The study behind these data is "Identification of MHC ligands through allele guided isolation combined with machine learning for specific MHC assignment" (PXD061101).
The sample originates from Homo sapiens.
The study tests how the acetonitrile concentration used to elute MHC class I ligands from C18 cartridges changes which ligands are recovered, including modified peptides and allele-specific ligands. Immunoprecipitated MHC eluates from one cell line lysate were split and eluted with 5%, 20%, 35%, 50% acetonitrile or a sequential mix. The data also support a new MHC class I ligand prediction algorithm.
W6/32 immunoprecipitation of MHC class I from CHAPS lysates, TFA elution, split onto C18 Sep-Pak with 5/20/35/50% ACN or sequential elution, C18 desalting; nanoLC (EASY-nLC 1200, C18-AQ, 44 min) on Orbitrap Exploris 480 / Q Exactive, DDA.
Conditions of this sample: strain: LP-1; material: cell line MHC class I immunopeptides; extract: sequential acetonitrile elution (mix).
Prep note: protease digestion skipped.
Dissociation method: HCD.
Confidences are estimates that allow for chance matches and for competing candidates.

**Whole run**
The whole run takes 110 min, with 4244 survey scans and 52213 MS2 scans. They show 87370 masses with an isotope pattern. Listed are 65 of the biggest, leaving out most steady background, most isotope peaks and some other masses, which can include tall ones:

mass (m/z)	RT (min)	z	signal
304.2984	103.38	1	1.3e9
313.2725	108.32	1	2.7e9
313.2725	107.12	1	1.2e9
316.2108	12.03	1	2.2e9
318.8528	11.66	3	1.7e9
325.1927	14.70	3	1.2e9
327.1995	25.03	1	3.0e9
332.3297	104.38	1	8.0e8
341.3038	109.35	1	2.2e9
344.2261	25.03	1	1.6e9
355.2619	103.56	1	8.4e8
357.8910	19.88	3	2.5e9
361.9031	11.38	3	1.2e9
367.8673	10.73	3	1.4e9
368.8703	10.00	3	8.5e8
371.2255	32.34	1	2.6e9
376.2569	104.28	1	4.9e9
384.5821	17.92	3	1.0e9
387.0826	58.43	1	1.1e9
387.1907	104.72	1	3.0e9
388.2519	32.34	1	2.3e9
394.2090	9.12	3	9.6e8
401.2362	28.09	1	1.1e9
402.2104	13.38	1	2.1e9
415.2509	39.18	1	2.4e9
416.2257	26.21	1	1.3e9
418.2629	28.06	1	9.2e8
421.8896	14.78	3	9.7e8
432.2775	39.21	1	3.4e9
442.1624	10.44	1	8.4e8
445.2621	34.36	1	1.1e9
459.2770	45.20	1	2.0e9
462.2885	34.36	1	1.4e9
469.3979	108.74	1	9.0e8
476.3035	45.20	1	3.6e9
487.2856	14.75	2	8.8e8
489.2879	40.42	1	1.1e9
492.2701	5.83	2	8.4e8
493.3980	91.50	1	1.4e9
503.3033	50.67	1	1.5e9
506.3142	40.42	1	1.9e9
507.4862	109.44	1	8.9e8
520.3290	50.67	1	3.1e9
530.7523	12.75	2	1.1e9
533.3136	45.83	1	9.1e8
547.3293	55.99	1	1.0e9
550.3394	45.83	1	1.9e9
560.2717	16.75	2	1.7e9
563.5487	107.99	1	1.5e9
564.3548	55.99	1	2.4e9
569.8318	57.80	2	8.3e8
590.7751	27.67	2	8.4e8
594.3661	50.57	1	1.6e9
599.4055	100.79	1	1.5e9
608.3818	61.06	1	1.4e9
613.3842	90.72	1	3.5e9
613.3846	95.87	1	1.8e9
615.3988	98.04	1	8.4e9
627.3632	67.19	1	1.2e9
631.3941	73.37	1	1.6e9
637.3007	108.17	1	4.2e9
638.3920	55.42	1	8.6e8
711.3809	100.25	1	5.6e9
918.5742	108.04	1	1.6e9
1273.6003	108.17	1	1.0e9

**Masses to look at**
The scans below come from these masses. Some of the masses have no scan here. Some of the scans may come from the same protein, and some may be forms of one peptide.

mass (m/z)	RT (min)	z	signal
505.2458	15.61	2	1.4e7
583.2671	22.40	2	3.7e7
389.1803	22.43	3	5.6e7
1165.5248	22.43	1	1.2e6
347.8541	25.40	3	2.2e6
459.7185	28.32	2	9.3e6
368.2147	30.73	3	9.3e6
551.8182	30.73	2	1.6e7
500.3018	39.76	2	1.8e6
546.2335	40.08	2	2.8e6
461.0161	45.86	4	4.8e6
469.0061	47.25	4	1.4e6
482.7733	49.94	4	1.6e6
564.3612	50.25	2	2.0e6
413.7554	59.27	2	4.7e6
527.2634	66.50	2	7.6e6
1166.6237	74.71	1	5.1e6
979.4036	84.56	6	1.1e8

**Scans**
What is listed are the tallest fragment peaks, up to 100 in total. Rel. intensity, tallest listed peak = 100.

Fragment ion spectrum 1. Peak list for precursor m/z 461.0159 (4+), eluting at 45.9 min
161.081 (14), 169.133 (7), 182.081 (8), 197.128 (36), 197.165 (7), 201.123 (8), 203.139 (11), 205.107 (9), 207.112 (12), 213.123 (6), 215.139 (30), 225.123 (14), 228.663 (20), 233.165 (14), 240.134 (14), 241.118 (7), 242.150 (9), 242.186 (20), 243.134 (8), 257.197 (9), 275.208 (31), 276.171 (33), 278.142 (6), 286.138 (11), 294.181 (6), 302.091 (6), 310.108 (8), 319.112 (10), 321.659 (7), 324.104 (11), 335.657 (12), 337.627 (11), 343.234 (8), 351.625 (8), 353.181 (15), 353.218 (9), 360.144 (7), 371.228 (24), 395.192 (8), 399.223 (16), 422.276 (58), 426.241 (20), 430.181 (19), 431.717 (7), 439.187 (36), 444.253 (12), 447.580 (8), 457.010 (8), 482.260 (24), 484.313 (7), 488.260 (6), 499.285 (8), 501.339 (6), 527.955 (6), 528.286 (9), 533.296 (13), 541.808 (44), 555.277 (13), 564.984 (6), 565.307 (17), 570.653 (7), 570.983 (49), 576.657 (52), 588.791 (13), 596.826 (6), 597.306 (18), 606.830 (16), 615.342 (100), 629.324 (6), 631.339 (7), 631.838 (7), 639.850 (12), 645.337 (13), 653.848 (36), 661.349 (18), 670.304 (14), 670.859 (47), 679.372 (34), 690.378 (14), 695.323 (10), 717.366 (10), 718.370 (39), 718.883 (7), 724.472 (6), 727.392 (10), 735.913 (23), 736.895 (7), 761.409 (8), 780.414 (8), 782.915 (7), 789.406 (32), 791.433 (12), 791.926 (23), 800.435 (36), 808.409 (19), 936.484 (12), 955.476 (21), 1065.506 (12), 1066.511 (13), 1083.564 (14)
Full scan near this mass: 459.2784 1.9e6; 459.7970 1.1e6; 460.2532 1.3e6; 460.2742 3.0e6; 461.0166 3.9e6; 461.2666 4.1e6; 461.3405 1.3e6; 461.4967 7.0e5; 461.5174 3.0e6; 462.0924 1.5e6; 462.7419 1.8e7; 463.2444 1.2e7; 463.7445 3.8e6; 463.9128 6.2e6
Identified fragments: 275.208 (y2), 422.276 (y3), 541.808 (y8^2+), 615.342 (y9^2+), 679.372 (y10^2+), 735.913 (y11^2+), 800.435 (y12^2+), 576.657 (y13^3+), 242.186 (b2), 371.228 (b3), 484.313 (b4), 596.826 (b9^2+), 653.848 (b10^2+), 257.197 (y2-H2O), 533.296 (y8-NH3^2+), 606.830 (y9-NH3^2+), 670.859 (y10-NH3^2+), 791.433 (y12-H2O^2+), 791.926 (y12-NH3^2+), 353.218 (b3-H2O), 645.337 (b10-NH3^2+), 343.234 (a3), 499.285 (KELQ internal)
Candidates, best first:
#1 IKELQFYRNNIFKK - confident
Protein: Oligoribonuclease, mitochondrial (REXO2, Q9Y3B8)

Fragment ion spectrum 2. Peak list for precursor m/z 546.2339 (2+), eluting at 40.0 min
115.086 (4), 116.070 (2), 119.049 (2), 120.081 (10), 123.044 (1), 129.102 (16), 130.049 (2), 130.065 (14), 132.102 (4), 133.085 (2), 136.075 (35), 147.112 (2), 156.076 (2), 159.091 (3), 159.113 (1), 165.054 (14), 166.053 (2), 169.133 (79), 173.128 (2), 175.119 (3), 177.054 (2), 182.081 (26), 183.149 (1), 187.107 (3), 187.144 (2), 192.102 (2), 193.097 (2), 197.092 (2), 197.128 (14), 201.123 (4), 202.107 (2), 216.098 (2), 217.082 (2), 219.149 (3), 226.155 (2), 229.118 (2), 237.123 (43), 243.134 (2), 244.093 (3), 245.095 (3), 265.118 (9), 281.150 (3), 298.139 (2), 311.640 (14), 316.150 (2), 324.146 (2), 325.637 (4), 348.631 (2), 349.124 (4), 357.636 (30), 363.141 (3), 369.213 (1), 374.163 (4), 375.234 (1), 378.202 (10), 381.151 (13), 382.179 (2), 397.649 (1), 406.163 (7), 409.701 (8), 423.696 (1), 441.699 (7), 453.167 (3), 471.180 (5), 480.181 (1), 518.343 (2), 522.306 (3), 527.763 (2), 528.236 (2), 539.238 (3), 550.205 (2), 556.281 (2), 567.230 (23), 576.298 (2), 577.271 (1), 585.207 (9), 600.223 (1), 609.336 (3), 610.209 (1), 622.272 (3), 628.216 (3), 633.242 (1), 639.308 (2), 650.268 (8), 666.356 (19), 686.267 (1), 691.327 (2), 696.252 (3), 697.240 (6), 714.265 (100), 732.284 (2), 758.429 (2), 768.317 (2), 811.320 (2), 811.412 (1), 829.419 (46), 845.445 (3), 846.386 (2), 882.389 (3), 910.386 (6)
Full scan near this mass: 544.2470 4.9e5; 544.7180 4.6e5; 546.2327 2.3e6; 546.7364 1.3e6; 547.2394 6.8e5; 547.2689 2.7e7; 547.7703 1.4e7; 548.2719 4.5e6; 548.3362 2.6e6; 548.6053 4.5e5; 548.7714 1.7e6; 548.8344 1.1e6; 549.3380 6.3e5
Identified fragments: 182.081 (y1), 281.150 (y2), 378.202 (y3), 244.093 (b2), 381.151 (b3), 567.230 (b4), 714.265 (b5), 357.636 (b5^2+), 811.320 (b6), 406.163 (b6^2+), 910.386 (b7), 363.141 (b3-H2O), 550.205 (b4-NH3), 650.268 (b5-CH4SO), 696.252 (b5-H2O), 697.240 (b5-NH3), 348.631 (b5-H2O^2+), 349.124 (b5-NH3^2+), 397.649 (b6-NH3^2+), 846.386 (b7-CH4SO), 216.098 (a2), 539.238 (a4), 686.267 (a5), 882.389 (a7), 471.180 (HWM(ox) internal), 600.223 (EHWM(ox) internal), 136.075 (imm(Y)), 159.091 (imm(W))
Candidates, best first:
#1 NEHWM(ox)PVY - confident
Protein: Carbohydrate sulfotransferase 14 (CHST14, Q8NCH0)

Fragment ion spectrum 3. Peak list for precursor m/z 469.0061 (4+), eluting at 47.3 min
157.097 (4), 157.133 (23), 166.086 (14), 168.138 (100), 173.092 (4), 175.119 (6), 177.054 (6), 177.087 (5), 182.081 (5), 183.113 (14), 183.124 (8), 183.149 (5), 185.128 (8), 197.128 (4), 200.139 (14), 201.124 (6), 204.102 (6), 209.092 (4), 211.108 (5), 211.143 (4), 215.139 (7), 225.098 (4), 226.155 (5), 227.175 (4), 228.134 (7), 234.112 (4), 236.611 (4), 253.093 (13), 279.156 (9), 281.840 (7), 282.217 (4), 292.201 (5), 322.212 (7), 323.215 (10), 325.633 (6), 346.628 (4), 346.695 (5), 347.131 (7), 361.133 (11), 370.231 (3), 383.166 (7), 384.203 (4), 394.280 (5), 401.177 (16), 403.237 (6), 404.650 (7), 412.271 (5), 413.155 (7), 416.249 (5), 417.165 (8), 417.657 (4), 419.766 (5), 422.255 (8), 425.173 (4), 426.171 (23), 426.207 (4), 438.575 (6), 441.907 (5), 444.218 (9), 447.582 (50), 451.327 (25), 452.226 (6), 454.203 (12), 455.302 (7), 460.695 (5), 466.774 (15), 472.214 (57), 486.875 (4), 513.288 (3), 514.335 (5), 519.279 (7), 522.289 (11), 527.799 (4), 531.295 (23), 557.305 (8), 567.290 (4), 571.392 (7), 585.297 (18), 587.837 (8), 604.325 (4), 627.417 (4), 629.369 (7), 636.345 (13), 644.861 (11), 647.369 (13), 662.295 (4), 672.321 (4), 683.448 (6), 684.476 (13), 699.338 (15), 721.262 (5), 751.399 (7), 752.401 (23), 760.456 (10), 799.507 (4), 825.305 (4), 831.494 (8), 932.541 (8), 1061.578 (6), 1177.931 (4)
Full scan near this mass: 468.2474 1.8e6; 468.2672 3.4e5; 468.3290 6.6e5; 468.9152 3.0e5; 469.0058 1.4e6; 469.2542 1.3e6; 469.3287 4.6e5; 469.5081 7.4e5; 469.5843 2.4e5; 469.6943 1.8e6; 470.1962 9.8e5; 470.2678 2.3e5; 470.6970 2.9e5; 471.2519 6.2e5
Identified fragments: 519.279 (y5), 647.369 (y6), 760.456 (y7), 831.494 (y8), 416.249 (y8^2+), 932.541 (y9), 466.774 (y9^2+), 1061.578 (y10), 531.295 (y10^2+), 587.837 (y11^2+), 644.861 (y12^2+), 401.177 (b3), 472.214 (b4), 236.611 (b4^2+), 585.297 (b5), 699.338 (b6), 629.369 (y6-H2O), 522.289 (y10-H2O^2+), 636.345 (y12-NH3^2+), 383.166 (b3-H2O), 454.203 (b4-H2O), 567.290 (b5-H2O), 444.218 (a4), 557.305 (a5)
Candidates, best first:
#1 ERDALNIETAIKTKGVD - confident
Protein: Annexin A2 (ANXA2, P07355) (or a close relative)

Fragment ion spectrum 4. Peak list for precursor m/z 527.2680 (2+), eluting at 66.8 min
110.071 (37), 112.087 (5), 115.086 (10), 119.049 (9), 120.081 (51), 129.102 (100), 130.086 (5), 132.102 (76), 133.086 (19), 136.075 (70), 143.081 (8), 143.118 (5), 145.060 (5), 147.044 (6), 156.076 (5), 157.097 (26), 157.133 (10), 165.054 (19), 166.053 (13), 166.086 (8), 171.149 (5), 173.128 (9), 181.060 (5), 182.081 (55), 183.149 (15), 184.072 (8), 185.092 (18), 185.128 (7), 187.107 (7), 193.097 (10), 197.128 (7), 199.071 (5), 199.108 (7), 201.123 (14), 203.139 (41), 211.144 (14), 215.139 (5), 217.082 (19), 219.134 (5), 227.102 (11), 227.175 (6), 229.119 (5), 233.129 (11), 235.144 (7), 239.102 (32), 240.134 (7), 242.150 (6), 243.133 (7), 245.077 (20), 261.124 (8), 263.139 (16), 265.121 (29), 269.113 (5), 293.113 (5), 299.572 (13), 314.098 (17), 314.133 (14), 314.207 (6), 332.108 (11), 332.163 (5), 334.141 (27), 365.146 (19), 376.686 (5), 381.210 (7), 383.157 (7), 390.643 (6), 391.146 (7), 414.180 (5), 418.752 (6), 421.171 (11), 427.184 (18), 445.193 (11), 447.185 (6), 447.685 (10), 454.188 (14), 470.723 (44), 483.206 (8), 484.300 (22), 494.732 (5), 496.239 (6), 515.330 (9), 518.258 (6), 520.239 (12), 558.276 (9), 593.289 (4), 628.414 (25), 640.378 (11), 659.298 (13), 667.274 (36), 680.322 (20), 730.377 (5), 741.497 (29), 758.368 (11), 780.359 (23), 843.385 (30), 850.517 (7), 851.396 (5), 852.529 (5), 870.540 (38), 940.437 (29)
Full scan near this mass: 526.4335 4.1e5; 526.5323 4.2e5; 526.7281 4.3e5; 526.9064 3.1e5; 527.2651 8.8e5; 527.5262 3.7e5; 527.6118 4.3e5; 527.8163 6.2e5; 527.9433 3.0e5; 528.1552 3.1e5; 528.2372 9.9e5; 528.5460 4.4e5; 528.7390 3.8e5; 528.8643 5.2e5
Identified fragments: 132.102 (y1), 203.139 (y2), 293.113 (b2), 421.171 (b3), 520.239 (b4), 667.274 (b5), 780.359 (b6), 851.396 (b7), 185.128 (y2-H2O), 265.121 (a2), 518.258 (parent-H2O^2+), 332.163 (M(ox)IA internal), 136.075 (imm(Y))
Candidates, best first:
#1 YEQVM(ox)IAAL - confident
Protein: ER membrane protein complex subunit 2 (EMC2, Q15006)

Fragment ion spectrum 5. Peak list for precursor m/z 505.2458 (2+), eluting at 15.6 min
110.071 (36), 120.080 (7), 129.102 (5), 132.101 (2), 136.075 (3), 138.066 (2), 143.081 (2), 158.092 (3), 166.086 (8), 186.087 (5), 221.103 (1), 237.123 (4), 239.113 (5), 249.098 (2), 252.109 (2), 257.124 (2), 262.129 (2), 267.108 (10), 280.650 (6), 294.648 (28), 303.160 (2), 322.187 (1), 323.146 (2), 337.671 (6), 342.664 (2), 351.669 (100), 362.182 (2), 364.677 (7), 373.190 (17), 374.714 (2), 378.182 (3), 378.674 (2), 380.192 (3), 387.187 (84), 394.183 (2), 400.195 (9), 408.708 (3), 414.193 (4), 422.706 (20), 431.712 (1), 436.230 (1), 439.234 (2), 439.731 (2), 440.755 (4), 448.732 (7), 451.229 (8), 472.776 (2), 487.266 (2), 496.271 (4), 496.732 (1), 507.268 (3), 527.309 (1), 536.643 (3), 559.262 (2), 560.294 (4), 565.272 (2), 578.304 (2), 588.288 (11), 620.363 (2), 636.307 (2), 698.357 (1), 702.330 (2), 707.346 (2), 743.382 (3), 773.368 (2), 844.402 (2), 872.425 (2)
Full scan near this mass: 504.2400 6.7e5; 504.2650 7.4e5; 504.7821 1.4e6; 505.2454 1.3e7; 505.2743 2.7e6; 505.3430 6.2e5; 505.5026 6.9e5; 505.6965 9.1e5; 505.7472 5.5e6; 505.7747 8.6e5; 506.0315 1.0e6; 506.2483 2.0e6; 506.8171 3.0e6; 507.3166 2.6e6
Identified fragments: 166.086 (y1), 237.123 (y2), 559.262 (y5), 743.382 (y7), 872.425 (y8), 267.108 (b2), 380.192 (b3), 451.229 (b4), 588.288 (b5), 294.648 (b5^2+), 702.330 (b6), 351.669 (b6^2+), 773.368 (b7), 387.187 (b7^2+), 844.402 (b8), 422.706 (b8^2+), 249.098 (b2-H2O), 362.182 (b3-H2O), 342.664 (b6-H2O^2+), 378.182 (b7-H2O^2+), 378.674 (b7-NH3^2+), 414.193 (b8-NH3^2+), 239.113 (a2), 560.294 (a5), 496.732 (parent-NH3^2+), 143.081 (AA internal), 158.092 (NA-CO internal), 186.087 (NA internal), 252.109 (HN internal), 257.124 (NAA internal), 322.187 (IAH internal), 323.146 (AHN internal), 394.183 (AHNA internal), 436.230 (IAHN internal), 110.071 (imm(H)), 120.080 (imm(F))
Candidates, best first:
#1 HEIAHNAAF - confident
Protein: Sphingolipid delta(4)-desaturase DES1 (DEGS1, O15121)

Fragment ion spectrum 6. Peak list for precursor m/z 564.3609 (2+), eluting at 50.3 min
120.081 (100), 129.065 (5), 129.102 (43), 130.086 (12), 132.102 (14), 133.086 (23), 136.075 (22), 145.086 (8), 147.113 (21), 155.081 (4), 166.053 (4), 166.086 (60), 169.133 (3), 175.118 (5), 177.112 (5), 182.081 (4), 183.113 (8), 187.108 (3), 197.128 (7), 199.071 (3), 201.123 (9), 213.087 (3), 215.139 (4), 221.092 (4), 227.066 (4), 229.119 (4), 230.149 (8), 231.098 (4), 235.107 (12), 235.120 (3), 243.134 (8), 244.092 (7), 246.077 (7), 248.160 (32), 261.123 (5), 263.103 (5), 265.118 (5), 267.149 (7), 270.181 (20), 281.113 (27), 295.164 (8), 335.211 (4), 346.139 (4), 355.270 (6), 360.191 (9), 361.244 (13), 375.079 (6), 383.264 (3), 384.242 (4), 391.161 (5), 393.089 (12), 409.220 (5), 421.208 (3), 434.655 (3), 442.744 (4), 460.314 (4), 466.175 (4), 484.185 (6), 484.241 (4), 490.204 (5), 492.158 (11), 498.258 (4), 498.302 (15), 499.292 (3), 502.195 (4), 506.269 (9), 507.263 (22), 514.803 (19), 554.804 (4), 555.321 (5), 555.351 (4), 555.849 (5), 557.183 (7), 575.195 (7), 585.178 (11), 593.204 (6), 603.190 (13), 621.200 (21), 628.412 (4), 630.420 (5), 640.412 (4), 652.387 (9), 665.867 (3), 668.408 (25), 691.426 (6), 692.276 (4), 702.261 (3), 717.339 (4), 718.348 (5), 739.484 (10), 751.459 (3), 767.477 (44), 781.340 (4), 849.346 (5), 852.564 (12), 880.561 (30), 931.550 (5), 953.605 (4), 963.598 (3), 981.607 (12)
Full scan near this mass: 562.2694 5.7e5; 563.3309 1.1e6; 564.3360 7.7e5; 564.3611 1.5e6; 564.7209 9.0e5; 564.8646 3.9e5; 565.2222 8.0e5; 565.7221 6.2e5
Identified fragments: 147.113 (y1), 248.160 (y2), 361.244 (y3), 460.314 (y4), 630.420 (y6), 498.302 (b4), 555.321 (b5), 668.408 (b6), 767.477 (b7), 384.242 (b7^2+), 880.561 (b8), 981.607 (b9), 129.102 (y1-H2O), 130.086 (y1-NH3), 230.149 (y2-H2O), 953.605 (y9-H2O), 963.598 (b9-H2O), 640.412 (a6), 739.484 (a7), 852.564 (a8), 555.351 (parent-H2O^2+), 555.849 (parent-NH3^2+), 270.181 (GIV internal), 383.264 (GIVL internal)
Candidates, best first:
#1 RLIDGIVLTK - confident
Protein: Signal recognition particle receptor subunit alpha (SRPRA, P08240)

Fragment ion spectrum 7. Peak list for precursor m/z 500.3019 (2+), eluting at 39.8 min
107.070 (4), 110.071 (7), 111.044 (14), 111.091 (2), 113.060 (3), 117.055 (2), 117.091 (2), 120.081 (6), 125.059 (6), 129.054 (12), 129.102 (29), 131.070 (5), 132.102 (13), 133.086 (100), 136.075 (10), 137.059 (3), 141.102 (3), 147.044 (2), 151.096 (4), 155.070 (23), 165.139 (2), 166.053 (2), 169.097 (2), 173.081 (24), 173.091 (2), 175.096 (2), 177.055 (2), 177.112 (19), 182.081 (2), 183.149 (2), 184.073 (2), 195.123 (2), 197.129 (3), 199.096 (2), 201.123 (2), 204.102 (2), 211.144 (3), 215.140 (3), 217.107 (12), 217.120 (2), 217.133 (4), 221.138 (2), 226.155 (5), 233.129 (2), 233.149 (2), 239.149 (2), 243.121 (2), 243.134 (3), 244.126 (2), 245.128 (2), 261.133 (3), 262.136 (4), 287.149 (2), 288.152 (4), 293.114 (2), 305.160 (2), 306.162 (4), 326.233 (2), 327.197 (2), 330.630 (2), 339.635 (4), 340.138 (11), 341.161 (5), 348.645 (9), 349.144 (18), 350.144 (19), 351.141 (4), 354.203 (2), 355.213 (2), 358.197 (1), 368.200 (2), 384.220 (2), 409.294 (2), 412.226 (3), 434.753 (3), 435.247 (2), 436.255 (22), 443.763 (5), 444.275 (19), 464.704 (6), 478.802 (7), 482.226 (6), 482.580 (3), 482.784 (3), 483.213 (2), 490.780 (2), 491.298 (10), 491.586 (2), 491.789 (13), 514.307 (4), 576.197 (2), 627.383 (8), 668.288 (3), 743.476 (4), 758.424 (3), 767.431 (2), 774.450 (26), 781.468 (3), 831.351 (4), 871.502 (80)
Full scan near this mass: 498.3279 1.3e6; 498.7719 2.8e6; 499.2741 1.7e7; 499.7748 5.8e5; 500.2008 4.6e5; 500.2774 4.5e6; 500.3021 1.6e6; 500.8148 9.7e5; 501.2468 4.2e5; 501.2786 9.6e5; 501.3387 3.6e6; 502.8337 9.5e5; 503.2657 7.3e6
Identified fragments: 132.102 (y1), 358.197 (y3), 627.383 (y5), 774.450 (y6), 871.502 (y7), 436.255 (y7^2+), 226.155 (b2), 434.753 (b7^2+), 243.134 (y2-H2O), 355.213 (b3-H2O), 491.298 (parent-H2O^2+), 491.789 (parent-NH3^2+), 120.081 (imm(F))
Candidates, best first:
#1 KPFLRPEL - confident
Protein: Ubiquitin conjugation factor E4 B (UBE4B, O95155)

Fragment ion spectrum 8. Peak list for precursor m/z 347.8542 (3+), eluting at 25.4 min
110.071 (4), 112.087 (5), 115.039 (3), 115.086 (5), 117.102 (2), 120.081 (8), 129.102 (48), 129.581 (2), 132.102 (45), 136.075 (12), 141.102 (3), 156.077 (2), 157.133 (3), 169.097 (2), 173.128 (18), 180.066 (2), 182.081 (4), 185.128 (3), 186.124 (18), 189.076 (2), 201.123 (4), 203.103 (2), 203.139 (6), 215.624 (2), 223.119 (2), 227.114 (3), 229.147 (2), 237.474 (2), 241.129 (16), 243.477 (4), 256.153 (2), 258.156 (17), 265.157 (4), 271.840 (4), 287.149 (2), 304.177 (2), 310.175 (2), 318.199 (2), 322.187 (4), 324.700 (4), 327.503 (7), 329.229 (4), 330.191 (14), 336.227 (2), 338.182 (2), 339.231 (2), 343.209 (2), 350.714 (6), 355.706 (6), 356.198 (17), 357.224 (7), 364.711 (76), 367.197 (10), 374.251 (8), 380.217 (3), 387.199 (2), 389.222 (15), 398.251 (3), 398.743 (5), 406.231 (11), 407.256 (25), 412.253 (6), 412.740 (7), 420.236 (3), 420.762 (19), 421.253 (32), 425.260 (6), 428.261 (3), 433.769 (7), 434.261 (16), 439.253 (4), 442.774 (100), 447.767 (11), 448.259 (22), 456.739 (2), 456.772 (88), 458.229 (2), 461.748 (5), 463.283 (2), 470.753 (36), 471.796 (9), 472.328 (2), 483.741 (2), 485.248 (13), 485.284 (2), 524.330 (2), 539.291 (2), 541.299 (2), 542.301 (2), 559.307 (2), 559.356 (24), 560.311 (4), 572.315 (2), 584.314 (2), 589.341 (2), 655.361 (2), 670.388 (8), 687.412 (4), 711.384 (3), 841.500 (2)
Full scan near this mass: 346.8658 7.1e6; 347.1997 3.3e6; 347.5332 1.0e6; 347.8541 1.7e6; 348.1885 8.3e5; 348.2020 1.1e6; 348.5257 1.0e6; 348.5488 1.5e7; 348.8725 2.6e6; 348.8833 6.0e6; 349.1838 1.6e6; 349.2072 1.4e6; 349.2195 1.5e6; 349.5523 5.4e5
Identified fragments: 182.081 (y1), 338.182 (y2), 485.248 (y3), 584.314 (y4), 655.361 (y5), 406.231 (y6^2+), 470.753 (y7^2+), 387.199 (b3), 461.748 (y7-H2O^2+), 539.291 (b5-H2O), 203.103 (a2), 112.087 (imm(R-NH3)), 120.081 (imm(F)), 136.075 (imm(Y))
Candidates, best first:
#1 TERAVFRY - fairly confident
Protein: Vacuolar protein sorting-associated protein 18 homolog (VPS18, Q9P253)
Likely also present: TRVQSRLAL [z=3] - 132.102 (y1), 203.139 (y2), 258.156 (b2), 357.224 (b3), 485.284 (b4), 559.356 (y5), 572.315 (b5), 687.412 (y6), 841.500 (b7)

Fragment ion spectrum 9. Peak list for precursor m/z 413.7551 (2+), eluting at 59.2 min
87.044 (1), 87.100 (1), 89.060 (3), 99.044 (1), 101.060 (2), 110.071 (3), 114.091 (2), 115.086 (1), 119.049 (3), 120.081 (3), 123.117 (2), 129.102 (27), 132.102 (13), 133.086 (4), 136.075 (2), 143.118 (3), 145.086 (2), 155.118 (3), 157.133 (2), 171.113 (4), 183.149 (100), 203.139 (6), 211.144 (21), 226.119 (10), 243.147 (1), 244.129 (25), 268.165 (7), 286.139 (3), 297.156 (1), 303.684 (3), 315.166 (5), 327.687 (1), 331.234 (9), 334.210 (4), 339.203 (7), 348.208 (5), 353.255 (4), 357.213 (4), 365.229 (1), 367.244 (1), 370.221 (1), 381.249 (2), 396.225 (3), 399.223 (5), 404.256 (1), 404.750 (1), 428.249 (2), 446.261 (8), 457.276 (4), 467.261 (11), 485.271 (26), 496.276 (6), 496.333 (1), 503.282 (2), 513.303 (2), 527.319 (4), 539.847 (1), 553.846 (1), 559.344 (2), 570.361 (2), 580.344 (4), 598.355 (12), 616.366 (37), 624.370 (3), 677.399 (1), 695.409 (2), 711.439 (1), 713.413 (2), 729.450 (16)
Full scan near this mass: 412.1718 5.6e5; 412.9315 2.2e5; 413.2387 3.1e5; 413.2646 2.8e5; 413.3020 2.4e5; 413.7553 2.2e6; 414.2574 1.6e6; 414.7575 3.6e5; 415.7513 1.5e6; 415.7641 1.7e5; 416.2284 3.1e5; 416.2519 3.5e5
Identified fragments: 132.102 (y1), 203.139 (y2), 331.234 (y3), 446.261 (y4), 559.344 (y5), 616.366 (y6), 729.450 (y7), 365.229 (y7^2+), 211.144 (b2), 268.165 (b3), 381.249 (b4), 496.276 (b5), 624.370 (b6), 695.409 (b7), 348.208 (b7^2+), 114.091 (y1-H2O), 428.249 (y4-H2O), 598.355 (y6-H2O), 711.439 (y7-H2O), 303.684 (b6-H2O^2+), 677.399 (b7-H2O), 339.203 (b7-H2O^2+), 183.149 (a2), 353.255 (a4), 404.750 (parent-H2O^2+), 143.118 (IG-CO internal), 171.113 (IG internal), 244.129 (DK internal), 286.139 (GID internal), 315.166 (DKA internal), 357.213 (IDK internal), 399.223 (IGID internal)
Candidates, best first:
#1 PIGIDKAL - confident
Protein: Peptidyl-prolyl cis-trans isomerase FKBP5 (FKBP5, Q13451)

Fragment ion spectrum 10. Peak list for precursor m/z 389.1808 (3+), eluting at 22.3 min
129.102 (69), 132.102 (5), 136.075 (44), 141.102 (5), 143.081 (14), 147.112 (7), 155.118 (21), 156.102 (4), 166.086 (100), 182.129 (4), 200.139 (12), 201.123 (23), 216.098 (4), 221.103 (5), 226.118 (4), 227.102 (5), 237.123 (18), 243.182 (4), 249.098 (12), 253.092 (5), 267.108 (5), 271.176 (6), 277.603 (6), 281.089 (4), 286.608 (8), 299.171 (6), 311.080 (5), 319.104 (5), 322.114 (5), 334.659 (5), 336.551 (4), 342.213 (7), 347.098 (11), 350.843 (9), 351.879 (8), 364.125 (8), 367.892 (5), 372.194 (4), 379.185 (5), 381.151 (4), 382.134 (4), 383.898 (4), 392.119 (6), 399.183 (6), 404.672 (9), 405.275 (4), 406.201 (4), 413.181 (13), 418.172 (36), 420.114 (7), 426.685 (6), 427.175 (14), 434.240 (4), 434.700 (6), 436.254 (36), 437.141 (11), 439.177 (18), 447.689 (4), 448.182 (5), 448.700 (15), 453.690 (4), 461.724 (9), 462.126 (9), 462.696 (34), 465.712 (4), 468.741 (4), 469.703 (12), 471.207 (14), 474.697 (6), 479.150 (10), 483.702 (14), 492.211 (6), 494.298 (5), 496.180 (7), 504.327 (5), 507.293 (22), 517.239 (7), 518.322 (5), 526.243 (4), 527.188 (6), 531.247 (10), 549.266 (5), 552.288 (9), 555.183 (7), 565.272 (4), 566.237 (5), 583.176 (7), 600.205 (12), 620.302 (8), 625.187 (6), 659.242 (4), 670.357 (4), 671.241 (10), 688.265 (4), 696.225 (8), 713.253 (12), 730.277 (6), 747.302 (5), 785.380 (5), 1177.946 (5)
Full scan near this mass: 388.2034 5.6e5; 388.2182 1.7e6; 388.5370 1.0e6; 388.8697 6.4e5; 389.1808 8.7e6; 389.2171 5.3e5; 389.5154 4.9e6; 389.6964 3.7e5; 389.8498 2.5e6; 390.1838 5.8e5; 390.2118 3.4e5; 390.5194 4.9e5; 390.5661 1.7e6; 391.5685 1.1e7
Identified fragments: 166.086 (y1), 237.123 (y2), 436.254 (y4), 507.293 (y5), 670.357 (y6), 785.380 (y7), 461.724 (y8^2+), 526.243 (y9^2+), 381.151 (b3), 496.180 (b4), 659.242 (b5), 730.277 (b6), 517.239 (y9-H2O^2+), 364.125 (b3-NH3), 479.150 (b4-NH3), 713.253 (b6-NH3), 492.211 (b9-NH3^2+), 216.098 (a2), 271.176 (AKA internal), 342.213 (AKAA internal), 382.134 (EHD internal), 434.240 (YAKA internal), 136.075 (imm(Y))
Candidates, best first:
#1 NEHDYAKAAF - confident
Protein: ER membrane protein complex subunit 2 (EMC2, Q15006)

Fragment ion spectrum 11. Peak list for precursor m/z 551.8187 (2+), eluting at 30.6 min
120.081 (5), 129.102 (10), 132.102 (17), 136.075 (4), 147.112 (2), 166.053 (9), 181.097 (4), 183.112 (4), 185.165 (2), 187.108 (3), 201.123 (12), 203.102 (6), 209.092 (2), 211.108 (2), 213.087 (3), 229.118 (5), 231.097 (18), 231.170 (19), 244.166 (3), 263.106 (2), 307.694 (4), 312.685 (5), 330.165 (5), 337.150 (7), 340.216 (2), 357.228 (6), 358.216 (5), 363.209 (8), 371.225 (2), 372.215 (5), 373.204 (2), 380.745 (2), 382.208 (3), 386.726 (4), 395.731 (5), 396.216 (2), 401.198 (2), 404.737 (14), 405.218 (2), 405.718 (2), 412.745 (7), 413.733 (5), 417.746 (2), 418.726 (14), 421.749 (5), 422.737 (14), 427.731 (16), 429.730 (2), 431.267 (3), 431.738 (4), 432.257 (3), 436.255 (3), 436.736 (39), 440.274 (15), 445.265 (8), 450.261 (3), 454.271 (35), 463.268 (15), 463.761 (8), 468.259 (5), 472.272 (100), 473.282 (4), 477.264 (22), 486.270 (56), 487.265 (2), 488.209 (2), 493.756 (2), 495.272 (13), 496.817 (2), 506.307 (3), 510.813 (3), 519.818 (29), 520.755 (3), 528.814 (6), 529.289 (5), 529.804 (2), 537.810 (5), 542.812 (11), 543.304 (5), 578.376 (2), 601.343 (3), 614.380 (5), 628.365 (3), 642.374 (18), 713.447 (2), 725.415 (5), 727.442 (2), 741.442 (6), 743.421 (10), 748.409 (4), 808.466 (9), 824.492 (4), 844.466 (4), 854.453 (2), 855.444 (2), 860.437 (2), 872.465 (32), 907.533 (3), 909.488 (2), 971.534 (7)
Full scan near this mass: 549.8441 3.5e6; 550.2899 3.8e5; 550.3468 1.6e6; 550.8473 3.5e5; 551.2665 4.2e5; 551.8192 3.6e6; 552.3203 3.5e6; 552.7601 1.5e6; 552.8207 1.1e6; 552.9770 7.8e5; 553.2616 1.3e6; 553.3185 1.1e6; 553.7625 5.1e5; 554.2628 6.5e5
Identified fragments: 132.102 (y1), 231.170 (y2), 401.198 (b3), 529.289 (b4), 642.374 (b5), 743.421 (b6), 372.215 (b6^2+), 872.465 (b7), 436.736 (b7^2+), 971.534 (b8), 486.270 (b8^2+), 181.097 (b2-CH4SO), 578.376 (b5-CH4SO), 312.685 (b5-H2O^2+), 725.415 (b6-H2O), 363.209 (b6-H2O^2+), 808.466 (b7-CH4SO), 854.453 (b7-H2O), 855.444 (b7-NH3), 427.731 (b7-H2O^2+), 907.533 (b8-CH4SO), 477.264 (b8-H2O^2+), 373.204 (a3), 614.380 (a5), 844.466 (a7), 519.818 (parent-CH4SO^2+), 542.812 (parent-H2O^2+), 543.304 (parent-NH3^2+), 330.165 (TEV internal), 472.272 (KITE internal)
Candidates, best first:
#1 M(ox)PRKITEVL - confident
Protein: GTP-binding protein 2 (GTPBP2, Q9BX10)

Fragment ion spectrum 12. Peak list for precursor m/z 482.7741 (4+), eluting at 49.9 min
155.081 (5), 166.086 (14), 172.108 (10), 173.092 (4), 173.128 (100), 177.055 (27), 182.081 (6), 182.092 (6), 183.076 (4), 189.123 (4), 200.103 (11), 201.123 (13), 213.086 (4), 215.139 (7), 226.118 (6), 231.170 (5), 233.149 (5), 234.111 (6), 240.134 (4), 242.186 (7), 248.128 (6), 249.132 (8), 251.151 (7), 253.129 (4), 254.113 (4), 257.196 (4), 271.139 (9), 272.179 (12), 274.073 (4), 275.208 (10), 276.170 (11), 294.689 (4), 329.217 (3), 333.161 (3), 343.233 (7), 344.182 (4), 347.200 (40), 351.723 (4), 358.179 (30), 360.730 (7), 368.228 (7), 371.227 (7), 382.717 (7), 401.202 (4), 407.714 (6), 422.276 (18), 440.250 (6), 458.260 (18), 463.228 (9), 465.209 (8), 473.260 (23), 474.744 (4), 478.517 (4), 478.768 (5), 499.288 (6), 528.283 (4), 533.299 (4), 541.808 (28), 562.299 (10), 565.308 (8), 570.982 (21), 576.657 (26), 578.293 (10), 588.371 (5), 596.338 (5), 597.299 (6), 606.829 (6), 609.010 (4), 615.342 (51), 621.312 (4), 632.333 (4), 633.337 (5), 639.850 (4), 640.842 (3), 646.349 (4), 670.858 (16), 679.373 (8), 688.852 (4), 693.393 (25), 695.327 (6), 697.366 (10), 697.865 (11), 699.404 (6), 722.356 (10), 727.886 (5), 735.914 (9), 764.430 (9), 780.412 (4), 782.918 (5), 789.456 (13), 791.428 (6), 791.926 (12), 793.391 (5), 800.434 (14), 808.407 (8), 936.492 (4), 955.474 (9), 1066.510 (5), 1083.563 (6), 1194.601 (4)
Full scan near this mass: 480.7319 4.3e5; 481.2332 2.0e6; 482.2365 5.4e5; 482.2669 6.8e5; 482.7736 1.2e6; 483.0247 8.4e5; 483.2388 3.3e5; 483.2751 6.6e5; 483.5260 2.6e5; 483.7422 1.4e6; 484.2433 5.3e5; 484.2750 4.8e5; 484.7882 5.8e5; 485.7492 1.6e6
Compared with scan 1, this peptide measures about 87.03 Da heavier. The peaks in common include scan 1's y2, y3, y8^2+, y9^2+, y10^2+, y11^2+, y12^2+ and y13^3+. Moved by the same mass, divided by the ion's charge: that scan's b2 to 329.217 (b3 here), b3 to 458.260 (b4 here), b10^2+ to 697.366 (b11^2+ here).
Identified fragments: 275.208 (y2), 422.276 (y3), 541.808 (y8^2+), 615.342 (y9^2+), 679.373 (y10^2+), 735.914 (y11^2+), 800.434 (y12^2+), 576.657 (y13^3+), 201.123 (b2), 329.217 (b3), 458.260 (b4), 699.404 (b6), 697.366 (b11^2+), 257.196 (y2-H2O), 533.299 (y8-NH3^2+), 606.829 (y9-NH3^2+), 670.858 (y10-NH3^2+), 791.428 (y12-H2O^2+), 791.926 (y12-NH3^2+), 440.250 (b4-H2O), 688.852 (b11-NH3^2+), 173.128 (a2), 478.517 (parent-NH3^4+), 371.227 (IKE internal), 499.288 (KELQ internal), 478.768 (parent-NH3^4+ 13C), 697.865 (b11^2+ 13C)
Candidates, best first:
#1 SIKELQFYRNNIFKK - confident
Protein: Oligoribonuclease, mitochondrial (REXO2, Q9Y3B8)

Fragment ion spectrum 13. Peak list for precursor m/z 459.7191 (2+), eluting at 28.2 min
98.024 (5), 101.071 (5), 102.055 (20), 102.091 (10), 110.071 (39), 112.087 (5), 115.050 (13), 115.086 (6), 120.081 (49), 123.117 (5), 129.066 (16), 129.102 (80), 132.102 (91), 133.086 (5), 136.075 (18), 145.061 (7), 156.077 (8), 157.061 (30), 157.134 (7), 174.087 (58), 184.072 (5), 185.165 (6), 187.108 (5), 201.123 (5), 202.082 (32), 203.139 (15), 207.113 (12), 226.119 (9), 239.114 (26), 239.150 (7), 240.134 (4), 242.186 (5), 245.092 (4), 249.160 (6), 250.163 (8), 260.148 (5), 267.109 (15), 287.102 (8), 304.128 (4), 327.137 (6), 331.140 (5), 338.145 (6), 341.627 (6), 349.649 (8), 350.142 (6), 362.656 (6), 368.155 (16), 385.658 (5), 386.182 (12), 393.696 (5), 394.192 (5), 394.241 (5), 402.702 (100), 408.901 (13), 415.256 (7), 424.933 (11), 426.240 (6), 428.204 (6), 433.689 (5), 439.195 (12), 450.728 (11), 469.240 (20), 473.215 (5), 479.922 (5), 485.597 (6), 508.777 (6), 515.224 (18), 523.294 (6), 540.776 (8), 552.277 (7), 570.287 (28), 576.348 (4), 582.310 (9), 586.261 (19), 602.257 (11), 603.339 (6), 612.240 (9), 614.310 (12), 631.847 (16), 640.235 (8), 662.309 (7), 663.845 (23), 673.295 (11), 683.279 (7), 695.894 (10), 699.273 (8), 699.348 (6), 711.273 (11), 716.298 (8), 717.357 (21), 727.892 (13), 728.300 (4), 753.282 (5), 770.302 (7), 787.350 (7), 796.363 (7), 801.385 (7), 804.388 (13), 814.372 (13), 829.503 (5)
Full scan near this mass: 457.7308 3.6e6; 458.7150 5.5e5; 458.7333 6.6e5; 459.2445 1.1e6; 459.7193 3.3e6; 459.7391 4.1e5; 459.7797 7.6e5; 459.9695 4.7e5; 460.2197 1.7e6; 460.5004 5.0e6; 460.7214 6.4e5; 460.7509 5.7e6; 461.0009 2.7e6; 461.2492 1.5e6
Identified fragments: 132.102 (y1), 203.139 (y2), 469.240 (y4), 570.287 (y5), 717.357 (y6), 804.388 (y7), 402.702 (y7^2+), 202.082 (b2), 716.298 (b6), 226.119 (y4-H2O^2+), 552.277 (y5-H2O), 699.348 (y6-H2O), 393.696 (y7-H2O^2+), 184.072 (b2-H2O), 331.140 (b3-H2O), 699.273 (b6-NH3), 349.649 (b6-H2O^2+), 350.142 (b6-NH3^2+), 385.658 (b7-NH3^2+), 174.087 (a2), 239.114 (TH internal), 267.109 (HE internal), 338.145 (HEA internal), 368.155 (THE internal), 386.182 (FTH internal), 439.195 (THEA internal), 473.215 (SFTH internal), 515.224 (FTHE internal), 102.055 (imm(E)), 110.071 (imm(H)), 120.081 (imm(F))
Candidates, best first:
#1 NSFTHEAL - confident
Protein: Signal recognition particle receptor subunit alpha (SRPRA, P08240)

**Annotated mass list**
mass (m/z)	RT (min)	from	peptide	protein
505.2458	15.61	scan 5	HEIAHNAAF	DEGS1
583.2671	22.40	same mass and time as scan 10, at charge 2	NEHDYAKAAF	EMC2
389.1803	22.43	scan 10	NEHDYAKAAF	EMC2
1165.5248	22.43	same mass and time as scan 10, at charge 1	NEHDYAKAAF	EMC2
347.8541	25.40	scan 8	TERAVFRY	VPS18
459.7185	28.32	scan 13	NSFTHEAL	SRPRA
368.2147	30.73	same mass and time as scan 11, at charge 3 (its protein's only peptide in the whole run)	M(ox)PRKITEVL	GTPBP2 (rests on one peptide)
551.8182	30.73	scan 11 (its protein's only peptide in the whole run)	M(ox)PRKITEVL	GTPBP2 (rests on one peptide)
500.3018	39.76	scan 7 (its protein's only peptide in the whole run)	KPFLRPEL	UBE4B (rests on one peptide)
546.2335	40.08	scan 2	NEHWM(ox)PVY	CHST14
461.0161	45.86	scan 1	IKELQFYRNNIFKK	REXO2
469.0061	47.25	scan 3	ERDALNIETAIKTKGVD	ANXA2 (or a close relative)
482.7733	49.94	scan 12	SIKELQFYRNNIFKK	REXO2
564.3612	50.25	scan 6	RLIDGIVLTK	SRPRA
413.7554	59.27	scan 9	PIGIDKAL	FKBP5
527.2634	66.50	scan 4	YEQVM(ox)IAAL	EMC2
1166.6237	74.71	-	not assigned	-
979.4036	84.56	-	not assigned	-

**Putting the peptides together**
- Scans 1 and 12: 2 peptides of Oligoribonuclease, mitochondrial (REXO2, Q9Y3B8). These scans cover residues 203-217 of its 237 residues.
- Scans 4 and 10: 2 peptides of ER membrane protein complex subunit 2 (EMC2, Q15006). These scans cover residues 56-64 and 167-176 of its 297 residues.
- Scans 6 and 13: 2 peptides of Signal recognition particle receptor subunit alpha (SRPRA, P08240). These scans cover residues 45-52 and 580-589 of its 638 residues.